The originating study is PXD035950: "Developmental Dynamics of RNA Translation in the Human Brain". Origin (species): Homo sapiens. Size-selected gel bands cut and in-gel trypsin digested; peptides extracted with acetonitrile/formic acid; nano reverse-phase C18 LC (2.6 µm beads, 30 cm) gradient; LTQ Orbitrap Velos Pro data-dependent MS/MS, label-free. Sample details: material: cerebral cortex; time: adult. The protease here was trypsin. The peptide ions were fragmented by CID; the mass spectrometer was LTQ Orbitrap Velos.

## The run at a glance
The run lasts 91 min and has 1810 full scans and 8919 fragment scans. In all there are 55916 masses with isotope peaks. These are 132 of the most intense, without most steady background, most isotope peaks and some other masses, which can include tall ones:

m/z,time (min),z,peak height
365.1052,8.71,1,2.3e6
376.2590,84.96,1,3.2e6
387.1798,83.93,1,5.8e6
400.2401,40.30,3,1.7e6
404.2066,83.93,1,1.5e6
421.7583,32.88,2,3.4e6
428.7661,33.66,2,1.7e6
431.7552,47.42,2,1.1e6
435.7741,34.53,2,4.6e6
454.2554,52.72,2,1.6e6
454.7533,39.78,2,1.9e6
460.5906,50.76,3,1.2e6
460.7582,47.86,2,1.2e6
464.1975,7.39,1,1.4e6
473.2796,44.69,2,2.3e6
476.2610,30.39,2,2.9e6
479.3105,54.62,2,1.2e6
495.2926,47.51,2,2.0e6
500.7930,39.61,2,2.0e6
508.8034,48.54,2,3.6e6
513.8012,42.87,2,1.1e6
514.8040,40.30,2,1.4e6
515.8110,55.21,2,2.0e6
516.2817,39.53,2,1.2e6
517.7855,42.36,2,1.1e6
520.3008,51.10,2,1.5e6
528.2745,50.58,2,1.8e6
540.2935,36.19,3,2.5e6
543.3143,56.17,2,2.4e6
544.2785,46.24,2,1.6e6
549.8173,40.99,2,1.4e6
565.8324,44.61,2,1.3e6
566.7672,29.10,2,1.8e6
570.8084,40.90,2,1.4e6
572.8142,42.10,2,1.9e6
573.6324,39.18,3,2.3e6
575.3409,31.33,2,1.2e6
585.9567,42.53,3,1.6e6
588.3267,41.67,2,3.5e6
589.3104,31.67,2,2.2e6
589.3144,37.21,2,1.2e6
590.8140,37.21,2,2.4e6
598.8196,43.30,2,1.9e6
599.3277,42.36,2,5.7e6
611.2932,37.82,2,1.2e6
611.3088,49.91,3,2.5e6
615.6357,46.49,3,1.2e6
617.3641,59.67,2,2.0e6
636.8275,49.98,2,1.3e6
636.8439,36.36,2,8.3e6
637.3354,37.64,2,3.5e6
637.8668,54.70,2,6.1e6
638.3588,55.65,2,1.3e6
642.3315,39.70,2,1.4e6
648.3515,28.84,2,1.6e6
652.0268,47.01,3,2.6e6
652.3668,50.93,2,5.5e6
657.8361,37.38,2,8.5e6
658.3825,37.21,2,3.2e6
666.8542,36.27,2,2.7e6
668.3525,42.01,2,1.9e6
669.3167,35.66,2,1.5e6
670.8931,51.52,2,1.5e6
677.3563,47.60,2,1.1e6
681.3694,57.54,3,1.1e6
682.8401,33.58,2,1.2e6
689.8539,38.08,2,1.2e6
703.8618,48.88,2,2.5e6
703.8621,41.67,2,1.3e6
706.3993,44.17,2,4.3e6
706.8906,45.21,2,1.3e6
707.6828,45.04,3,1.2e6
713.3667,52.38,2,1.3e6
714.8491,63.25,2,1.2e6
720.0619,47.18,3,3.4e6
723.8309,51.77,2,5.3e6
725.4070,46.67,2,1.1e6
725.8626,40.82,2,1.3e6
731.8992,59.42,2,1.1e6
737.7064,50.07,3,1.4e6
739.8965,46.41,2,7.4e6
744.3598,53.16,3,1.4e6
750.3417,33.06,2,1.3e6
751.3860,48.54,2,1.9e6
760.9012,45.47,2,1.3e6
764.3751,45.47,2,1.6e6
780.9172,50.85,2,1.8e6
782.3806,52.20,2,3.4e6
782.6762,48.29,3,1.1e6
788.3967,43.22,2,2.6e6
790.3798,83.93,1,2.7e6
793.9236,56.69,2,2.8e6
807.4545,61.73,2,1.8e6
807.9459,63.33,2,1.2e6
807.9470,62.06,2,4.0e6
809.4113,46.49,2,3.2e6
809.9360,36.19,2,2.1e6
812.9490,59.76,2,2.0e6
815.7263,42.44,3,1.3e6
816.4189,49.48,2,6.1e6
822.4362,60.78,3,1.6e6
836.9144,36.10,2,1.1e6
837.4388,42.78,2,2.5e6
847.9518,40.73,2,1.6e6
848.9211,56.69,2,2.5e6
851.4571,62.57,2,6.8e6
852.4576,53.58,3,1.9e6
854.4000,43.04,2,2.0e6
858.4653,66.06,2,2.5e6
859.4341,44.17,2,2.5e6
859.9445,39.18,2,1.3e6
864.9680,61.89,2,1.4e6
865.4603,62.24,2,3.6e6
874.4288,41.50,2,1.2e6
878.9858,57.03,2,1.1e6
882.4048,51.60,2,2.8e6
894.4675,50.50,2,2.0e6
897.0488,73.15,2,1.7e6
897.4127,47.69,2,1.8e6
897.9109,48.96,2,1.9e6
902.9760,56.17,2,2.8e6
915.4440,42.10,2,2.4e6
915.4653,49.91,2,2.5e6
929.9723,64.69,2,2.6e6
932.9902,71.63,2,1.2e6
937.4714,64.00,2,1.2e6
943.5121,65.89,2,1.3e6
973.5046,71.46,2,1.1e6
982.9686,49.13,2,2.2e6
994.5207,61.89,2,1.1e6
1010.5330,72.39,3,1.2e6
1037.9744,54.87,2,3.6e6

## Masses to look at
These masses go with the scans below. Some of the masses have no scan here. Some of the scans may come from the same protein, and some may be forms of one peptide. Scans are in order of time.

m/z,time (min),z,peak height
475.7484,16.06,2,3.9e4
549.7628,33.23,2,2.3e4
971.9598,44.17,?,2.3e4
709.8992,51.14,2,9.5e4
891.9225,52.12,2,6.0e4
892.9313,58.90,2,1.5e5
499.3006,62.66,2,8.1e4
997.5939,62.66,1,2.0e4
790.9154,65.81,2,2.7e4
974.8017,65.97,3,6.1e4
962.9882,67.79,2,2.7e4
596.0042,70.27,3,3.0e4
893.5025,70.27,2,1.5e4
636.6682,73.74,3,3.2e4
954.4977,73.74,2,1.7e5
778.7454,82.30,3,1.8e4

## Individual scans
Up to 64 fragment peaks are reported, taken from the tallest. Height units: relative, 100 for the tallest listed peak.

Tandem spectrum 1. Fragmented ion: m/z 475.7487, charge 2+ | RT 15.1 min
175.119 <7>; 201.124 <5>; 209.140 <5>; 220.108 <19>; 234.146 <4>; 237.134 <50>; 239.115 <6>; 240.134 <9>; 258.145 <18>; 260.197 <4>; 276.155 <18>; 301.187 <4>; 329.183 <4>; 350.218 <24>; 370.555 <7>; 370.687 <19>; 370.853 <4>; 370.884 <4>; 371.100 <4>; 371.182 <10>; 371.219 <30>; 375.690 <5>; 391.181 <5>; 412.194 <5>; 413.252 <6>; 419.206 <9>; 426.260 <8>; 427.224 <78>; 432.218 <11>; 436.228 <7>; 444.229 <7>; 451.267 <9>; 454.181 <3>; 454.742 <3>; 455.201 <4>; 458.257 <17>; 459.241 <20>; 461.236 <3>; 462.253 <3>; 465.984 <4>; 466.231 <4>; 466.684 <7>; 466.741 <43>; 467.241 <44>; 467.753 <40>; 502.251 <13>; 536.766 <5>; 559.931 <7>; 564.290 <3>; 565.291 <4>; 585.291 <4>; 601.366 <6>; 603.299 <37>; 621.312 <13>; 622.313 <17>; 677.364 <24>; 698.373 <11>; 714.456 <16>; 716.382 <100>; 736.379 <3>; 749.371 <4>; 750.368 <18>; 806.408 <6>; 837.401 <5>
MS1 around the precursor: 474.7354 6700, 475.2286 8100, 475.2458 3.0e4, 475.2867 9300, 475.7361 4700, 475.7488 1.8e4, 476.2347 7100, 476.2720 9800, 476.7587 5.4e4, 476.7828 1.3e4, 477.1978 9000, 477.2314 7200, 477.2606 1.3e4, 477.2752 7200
Fragment ions: no ion series assigned
Candidates, best first: not identified
Seems to contain ions of: LSGAGGAGGFR (2+), giving y1 175.119, b2 201.124, b3 258.145, b4 329.183, y4 436.228, y6 564.290, y7 621.312, y9 749.371

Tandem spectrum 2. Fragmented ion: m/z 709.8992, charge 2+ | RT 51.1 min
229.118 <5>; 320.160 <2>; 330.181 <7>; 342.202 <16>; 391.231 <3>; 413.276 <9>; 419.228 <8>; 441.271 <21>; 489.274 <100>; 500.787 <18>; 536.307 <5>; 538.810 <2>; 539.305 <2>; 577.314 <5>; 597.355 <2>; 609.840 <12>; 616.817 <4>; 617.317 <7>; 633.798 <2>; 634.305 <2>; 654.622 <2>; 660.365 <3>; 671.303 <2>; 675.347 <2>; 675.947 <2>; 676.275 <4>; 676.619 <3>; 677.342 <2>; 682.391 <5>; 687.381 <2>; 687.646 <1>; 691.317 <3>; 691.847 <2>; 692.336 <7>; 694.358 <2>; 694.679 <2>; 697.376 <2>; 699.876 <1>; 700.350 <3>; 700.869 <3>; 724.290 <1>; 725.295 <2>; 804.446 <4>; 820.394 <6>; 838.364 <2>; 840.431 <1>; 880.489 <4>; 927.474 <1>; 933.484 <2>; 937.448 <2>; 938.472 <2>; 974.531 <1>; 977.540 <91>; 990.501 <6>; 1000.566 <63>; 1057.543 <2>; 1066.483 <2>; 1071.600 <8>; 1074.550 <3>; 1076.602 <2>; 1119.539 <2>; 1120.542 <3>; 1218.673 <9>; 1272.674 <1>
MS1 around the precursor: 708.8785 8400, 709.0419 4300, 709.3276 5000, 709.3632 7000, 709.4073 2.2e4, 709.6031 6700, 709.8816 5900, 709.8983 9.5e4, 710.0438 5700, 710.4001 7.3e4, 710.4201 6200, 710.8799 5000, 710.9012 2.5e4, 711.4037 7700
Fragment ions:
320.160,int(TFA)
330.181,b3-H2O
391.231,a4
419.228,b4
500.787,y9^2+
536.307,y10^2+
577.314,y5
609.840,y11^2+
660.365,y12^2+
804.446,y7
1000.566,y9
1071.600,y10
1218.673,y11
1272.674,b12
Candidates, best first:
1. VTFAPVNITTEVK	0.99

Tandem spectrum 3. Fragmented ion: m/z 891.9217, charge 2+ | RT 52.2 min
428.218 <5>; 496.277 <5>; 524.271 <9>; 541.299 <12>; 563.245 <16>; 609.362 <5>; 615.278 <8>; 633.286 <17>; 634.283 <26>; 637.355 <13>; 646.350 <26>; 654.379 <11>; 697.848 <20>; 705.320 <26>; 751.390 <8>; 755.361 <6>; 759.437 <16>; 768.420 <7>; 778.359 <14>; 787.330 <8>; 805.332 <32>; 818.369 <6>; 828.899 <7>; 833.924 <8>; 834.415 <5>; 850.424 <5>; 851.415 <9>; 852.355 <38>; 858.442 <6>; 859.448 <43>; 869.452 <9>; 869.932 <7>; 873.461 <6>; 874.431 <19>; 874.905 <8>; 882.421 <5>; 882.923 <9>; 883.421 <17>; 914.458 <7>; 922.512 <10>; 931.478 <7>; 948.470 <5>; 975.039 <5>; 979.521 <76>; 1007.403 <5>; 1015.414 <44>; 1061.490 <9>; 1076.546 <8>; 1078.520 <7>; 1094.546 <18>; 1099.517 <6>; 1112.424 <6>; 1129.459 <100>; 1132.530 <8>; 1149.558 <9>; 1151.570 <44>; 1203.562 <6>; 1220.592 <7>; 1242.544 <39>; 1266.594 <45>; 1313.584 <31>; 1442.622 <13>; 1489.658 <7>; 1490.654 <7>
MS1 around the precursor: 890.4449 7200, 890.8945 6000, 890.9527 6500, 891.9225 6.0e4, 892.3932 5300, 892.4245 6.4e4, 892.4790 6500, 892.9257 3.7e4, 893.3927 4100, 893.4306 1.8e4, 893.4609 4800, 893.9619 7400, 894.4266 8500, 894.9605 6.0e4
Fragment ions:
524.271,b5-NH3
541.299,b5
563.245,y5
634.283,y6
637.355,b6-NH3
654.379,b6
705.320,y7
751.390,b7-NH3
768.420,b7
778.359,y14^2+
852.355,y8
882.923,p-H2O^2+
883.421,p-H2O^2+ isotope
914.458,b8-NH3
931.478,b8
1015.414,y9
1061.490,b9-NH3
1078.520,b9
1112.424,y10-NH3
1129.459,y10
1132.530,b10-NH3
1149.558,b10
1203.562,b11-NH3
1220.592,b11
1242.544,y11
1313.584,y12
1442.622,y13
1489.658,b14
1490.654,b14 isotope
Candidates, best first:
1. LNLEAINYM[Oxidation]AAD[Dehydrated]GDFK	0.45
2. LNLEAINYM[Oxidation]AADGD[Dehydrated]FK	0.45
The fragments leave the site open.

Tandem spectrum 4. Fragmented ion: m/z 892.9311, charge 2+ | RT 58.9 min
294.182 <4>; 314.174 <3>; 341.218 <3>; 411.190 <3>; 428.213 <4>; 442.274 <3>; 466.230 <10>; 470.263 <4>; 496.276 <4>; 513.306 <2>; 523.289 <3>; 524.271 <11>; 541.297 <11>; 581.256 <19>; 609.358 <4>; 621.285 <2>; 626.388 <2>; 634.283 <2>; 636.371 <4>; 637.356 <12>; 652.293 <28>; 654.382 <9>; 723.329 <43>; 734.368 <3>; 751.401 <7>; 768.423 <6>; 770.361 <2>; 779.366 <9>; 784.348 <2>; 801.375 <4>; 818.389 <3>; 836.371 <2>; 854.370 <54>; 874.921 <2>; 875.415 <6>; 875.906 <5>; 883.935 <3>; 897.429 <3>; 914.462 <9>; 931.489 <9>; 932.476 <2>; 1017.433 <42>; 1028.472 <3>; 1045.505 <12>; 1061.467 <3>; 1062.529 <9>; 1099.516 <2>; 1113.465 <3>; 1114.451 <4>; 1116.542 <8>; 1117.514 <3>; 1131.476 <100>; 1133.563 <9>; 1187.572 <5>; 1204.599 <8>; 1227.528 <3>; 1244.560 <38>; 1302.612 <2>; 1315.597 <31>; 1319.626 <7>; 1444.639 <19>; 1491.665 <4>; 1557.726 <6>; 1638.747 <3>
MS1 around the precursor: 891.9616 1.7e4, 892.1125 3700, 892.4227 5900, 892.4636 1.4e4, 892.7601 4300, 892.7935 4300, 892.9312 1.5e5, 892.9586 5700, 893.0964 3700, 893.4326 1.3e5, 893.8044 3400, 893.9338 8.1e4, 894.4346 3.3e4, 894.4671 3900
Fragment ions:
294.182,y2
341.218,b3
428.213,int(NLEA)
466.230,y4
470.263,b4
513.306,a5
523.289,b5-H2O
524.271,b5-NH3
541.297,b5
581.256,y5
626.388,a6
634.283,y6-H2O
636.371,b6-H2O
637.356,b6-NH3
652.293,y6
654.382,b6
723.329,y7
751.401,b7-NH3
768.423,b7
770.361,y14-H2O^2+
779.366,y14^2+
854.370,y8
914.462,b8-NH3
931.489,b8
1017.433,y9
1045.505,b9-NH3
1062.529,b9
1113.465,y10-H2O
1114.451,y10-NH3
1116.542,b10-NH3
1131.476,y10
1133.563,b10
1187.572,b11-NH3
1204.599,b11
1227.528,y11-NH3
1244.560,y11
1302.612,b12-NH3
1315.597,y12
1319.626,b12
1444.639,y13
1491.665,b14
1557.726,y14
1638.747,b15
Candidates, best first:
1. LNLEAINYMAADGDFK	0.99

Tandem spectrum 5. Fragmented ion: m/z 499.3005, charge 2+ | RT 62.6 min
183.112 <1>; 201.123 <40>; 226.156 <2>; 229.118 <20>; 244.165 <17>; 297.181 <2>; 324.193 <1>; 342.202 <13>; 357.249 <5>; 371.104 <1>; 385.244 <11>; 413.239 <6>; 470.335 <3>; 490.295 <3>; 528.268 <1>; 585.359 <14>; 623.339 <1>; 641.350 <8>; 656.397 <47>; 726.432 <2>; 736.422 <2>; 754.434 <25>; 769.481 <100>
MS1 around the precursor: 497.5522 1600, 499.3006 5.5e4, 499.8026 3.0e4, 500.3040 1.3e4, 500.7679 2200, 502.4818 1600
Fragment ions:
201.123,a2
226.156,y2-H2O
229.118,b2
244.165,y2
324.193,b3-H2O
342.202,b3
357.249,y3
385.244,y7^2+
413.239,b4
470.335,y4
490.295,p-H2O^2+
528.268,b5
585.359,y5
623.339,b6-H2O
641.350,b6
656.397,y6
736.422,b7-H2O
754.434,b7
769.481,y7
Candidates, best first:
1. DILADLIPK	0.99

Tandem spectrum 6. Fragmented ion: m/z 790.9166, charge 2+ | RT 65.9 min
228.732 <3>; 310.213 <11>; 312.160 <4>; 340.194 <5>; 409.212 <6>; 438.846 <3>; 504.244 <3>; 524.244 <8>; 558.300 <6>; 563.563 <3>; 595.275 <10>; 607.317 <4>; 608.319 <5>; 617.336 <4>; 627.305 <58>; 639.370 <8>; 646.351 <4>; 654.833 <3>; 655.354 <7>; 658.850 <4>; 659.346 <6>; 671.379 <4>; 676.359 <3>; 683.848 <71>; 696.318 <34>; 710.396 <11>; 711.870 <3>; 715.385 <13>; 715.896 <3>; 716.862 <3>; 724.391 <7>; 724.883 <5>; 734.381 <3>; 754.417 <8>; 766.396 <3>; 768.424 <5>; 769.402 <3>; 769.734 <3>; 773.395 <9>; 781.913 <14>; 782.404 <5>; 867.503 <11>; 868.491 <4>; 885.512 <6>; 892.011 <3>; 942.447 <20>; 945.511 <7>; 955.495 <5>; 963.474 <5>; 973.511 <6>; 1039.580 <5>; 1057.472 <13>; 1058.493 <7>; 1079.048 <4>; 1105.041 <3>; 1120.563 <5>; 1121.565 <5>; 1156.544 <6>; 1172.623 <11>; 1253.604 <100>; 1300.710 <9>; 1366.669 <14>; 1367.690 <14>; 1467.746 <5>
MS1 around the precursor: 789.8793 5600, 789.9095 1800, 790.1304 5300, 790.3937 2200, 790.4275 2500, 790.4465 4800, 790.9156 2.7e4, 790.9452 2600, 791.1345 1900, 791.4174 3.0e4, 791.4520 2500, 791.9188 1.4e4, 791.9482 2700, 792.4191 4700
Fragment ions:
310.213,b3-H2O
409.212,y3
524.244,y4
595.275,y5
627.305,y11^2+
639.370,b6
683.848,y12^2+
696.318,y6
715.385,b13-H2O^2+
724.391,b13^2+
734.381,y13^2+
768.424,b7-H2O
781.913,p-H2O^2+
782.404,p-NH3^2+
867.503,b8-H2O
885.512,b8
942.447,y8
1039.580,b10-H2O
1057.472,y9
1156.544,y10
1172.623,b11
1253.604,y11
1300.710,b12
1366.669,y12
1467.746,y13
Candidates, best first:
1. ITLPVDFVTADKFD	0.99

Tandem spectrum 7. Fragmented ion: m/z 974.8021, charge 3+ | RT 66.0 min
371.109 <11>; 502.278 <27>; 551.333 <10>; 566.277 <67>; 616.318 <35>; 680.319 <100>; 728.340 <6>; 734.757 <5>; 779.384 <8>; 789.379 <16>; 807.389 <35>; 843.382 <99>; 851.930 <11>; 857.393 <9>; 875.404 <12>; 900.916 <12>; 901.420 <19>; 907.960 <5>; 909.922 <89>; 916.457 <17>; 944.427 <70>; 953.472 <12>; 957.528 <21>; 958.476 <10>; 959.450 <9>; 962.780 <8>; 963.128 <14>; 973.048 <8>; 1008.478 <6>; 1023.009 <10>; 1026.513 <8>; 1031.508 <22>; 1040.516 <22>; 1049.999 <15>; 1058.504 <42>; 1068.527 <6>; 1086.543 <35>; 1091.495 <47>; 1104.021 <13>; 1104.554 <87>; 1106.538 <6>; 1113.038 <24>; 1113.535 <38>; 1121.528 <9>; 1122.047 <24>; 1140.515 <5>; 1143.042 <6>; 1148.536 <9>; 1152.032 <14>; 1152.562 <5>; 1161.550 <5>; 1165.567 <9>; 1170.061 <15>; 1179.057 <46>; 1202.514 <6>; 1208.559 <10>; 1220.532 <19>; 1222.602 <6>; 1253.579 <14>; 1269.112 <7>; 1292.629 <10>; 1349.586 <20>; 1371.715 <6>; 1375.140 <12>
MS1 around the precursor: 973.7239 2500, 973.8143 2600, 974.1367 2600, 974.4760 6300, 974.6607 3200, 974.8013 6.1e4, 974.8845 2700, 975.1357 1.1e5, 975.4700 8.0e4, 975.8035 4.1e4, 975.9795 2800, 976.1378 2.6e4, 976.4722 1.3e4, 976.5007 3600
Fragment ions:
502.278,y4-CH4SO
566.277,y4
616.318,y5-CH4SO
680.319,y5
779.384,y6-CH4SO
789.379,b7-H2O
807.389,b7
843.382,y6
851.930,b16^2+
900.916,y15-H2O^2+
901.420,y15-NH3^2+
909.922,y15^2+
916.457,b17^2+
944.427,y7
953.472,p-CH4SO^3+
959.450,y16^2+
1026.513,y18-CH4SO^2+
1031.508,b19-H2O^2+
1040.516,b19^2+
1049.999,y18-NH3^2+
1058.504,y18^2+
1086.543,b10-H2O
1091.495,y8
1104.554,b10
1113.038,b20-H2O^2+
1113.535,b20-NH3^2+
1122.047,b20^2+
1170.061,b21-H2O^2+
1179.057,b21^2+
1202.514,y9-H2O
1220.532,y9
1349.586,y10
Candidates, best first:
1. EKYSIGEPTVPSTLAEEFTYNPFM[Oxidation]R	0.90

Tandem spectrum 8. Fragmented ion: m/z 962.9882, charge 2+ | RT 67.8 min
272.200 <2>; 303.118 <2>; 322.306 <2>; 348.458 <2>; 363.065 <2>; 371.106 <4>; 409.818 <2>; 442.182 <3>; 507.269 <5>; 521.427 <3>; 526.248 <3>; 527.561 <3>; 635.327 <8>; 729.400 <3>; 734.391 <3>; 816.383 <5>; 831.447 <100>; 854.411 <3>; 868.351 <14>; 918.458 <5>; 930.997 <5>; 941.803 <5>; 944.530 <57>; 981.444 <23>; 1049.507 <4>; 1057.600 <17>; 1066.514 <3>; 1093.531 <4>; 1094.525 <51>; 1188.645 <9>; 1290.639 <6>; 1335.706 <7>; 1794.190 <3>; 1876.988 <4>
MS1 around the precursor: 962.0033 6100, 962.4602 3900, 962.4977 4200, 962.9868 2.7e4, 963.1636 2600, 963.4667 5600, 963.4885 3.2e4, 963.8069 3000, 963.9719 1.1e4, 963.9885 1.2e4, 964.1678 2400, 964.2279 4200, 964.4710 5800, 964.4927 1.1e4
Fragment ions:
507.269,y4
526.248,b5-CH4SO
635.327,y6
734.391,y7
831.447,y8
868.351,b7
944.530,y9
981.444,b8
1057.600,y10
1094.525,b9
1188.645,y11
1290.639,b11
1335.706,y12
Candidates, best first:
1. LAM[Oxidation]Q[Deamidated]EFMILPVGAANFR	0.95

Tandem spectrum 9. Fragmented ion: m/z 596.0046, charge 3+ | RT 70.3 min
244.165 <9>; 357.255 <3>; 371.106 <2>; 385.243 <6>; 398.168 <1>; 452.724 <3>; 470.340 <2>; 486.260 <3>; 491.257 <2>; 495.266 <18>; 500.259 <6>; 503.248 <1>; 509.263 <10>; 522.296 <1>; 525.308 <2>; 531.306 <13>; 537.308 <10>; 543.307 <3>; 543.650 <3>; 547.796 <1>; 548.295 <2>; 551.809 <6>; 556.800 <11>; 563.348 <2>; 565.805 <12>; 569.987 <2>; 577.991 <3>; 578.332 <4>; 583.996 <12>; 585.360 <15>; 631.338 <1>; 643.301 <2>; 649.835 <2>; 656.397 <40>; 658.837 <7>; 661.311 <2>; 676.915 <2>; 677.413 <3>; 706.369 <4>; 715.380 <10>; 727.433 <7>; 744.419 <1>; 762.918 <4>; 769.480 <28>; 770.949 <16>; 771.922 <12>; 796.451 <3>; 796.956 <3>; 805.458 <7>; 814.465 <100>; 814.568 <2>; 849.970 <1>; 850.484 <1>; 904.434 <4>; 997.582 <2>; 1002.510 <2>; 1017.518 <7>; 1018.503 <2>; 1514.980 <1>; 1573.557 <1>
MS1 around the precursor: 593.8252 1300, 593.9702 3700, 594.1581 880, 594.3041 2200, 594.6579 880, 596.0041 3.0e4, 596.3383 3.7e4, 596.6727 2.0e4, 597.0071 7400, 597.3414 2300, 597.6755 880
Compared with scan 5, this peptide measures about 788.41 Da heavier. The peaks in common include scan 5's y2, y5, y6, y7 and y7^2+. Moved by the same mass: scan 5's b2 to 1017.518 (b10 here).
Fragment ions:
244.165,y2
385.243,y7^2+
452.724,b9^2+
500.259,b10-H2O^2+
509.263,b10^2+
556.800,b11-H2O^2+
563.348,y10^2+
565.805,b11^2+
585.360,y5
643.301,b7-H2O
649.835,b13-H2O^2+
656.397,y6
658.837,b13^2+
661.311,b7
676.915,y12^2+
677.413,y12^2+ isotope
706.369,b14-H2O^2+
715.380,b14^2+
727.433,y13^2+
762.918,b15-H2O^2+
769.480,y7
770.949,y14^2+
771.922,b15^2+
805.458,y15-H2O^2+
814.465,y15^2+
904.434,b9
997.582,y9
1017.518,b10
Candidates, best first:
1. SASSTNLKDILADLIPK	0.99

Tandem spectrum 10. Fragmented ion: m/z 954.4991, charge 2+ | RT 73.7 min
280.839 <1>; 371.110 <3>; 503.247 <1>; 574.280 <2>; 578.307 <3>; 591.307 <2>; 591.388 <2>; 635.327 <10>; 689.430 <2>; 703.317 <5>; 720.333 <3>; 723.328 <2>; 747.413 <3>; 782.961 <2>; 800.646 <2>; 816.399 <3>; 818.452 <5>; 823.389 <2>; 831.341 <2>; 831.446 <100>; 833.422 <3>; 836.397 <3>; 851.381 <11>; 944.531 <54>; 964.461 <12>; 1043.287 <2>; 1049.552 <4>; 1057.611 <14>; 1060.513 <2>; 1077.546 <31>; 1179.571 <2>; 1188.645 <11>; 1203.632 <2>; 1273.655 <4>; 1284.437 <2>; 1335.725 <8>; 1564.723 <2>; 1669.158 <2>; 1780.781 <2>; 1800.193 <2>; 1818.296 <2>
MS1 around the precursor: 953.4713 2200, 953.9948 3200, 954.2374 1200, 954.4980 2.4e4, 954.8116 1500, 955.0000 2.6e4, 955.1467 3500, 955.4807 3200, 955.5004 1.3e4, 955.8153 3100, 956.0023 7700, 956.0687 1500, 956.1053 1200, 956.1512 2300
Relative to scan 8, this peptide measures about 16.98 Da lighter. Recurring here: that scan's y6, y8, y9, y10, y11 and y12. Moved by the same mass: that scan's b7 to 851.381, b8 to 964.461, b9 to 1077.546, b11 to 1273.655.
Fragment ions:
578.307,y5
635.327,y6
703.317,b6-NH3
720.333,b6
823.389,a7
831.446,y8
851.381,b7
944.531,y9
964.461,b8
1049.552,a9
1057.611,y10
1060.513,b9-NH3
1077.546,b9
1188.645,y11
1273.655,b11
1335.725,y12
Candidates, best first:
1. LAMQEFMILPVGAANFR	0.90

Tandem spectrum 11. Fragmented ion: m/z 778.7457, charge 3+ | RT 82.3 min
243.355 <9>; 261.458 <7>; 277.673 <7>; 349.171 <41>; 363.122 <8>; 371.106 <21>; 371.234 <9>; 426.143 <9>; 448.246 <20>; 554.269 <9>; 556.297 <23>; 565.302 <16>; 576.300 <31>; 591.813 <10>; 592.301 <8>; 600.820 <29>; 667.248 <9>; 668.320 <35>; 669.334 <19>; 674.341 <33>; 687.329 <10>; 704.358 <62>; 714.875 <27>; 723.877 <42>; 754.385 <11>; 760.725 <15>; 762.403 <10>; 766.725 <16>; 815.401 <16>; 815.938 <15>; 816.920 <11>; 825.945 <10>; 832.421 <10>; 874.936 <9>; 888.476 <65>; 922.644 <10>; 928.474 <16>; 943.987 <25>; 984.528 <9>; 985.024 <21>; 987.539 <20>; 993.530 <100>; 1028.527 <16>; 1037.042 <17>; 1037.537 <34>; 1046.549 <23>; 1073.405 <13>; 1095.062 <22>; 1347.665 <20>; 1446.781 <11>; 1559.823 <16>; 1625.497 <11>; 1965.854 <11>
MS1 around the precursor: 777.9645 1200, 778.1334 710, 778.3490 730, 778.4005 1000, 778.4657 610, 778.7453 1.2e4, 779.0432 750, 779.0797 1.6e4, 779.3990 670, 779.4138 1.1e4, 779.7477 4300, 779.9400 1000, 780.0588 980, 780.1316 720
Fragment ions:
349.171,y3
448.246,y4
576.300,y5
668.320,b6-NH3
687.329,y6-NH3
704.358,y6
815.401,b7-NH3
816.920,y15-NH3^2+
832.421,b7
888.476,y8
928.474,b8-NH3
987.539,y9
1028.527,b9-H2O
1046.549,b9
1095.062,y20-NH3^2+
1347.665,b12
1559.823,b14
Candidates, best first:
1. QITDNIFLTTAEVIAQQVSDK	0.90

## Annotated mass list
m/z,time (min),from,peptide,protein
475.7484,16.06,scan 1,unknown,-
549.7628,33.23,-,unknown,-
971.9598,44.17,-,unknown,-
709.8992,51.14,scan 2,VTFAPVNITTEVK,EEF1A2
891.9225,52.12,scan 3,LNLEAINYM[Oxidation]AAD[Dehydrated]GDFK (site uncertain),LGALS1
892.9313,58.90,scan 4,LNLEAINYMAADGDFK,LGALS1
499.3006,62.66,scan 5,DILADLIPK,CS
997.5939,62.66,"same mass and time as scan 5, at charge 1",DILADLIPK,CS
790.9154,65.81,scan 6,ITLPVDFVTADKFD,PGK1
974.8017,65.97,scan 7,EKYSIGEPTVPSTLAEEFTYNPFM[Oxidation]R,HAGH
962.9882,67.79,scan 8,LAM[Oxidation]Q[Deamidated]EFMILPVGAANFR,ENO1
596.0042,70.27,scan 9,SASSTNLKDILADLIPK,CS
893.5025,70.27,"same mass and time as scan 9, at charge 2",SASSTNLKDILADLIPK,CS
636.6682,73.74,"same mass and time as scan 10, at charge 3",LAMQEFMILPVGAANFR,ENO1
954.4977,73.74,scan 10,LAMQEFMILPVGAANFR,ENO1
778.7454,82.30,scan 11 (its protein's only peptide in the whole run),QITDNIFLTTAEVIAQQVSDK,ME1 (rests on one peptide)

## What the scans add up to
- Scans 5 and 9: 2 peptides of Citrate synthase, mitochondrial (CS, O75390). These scans cover residues 27-43 of its 466 residues.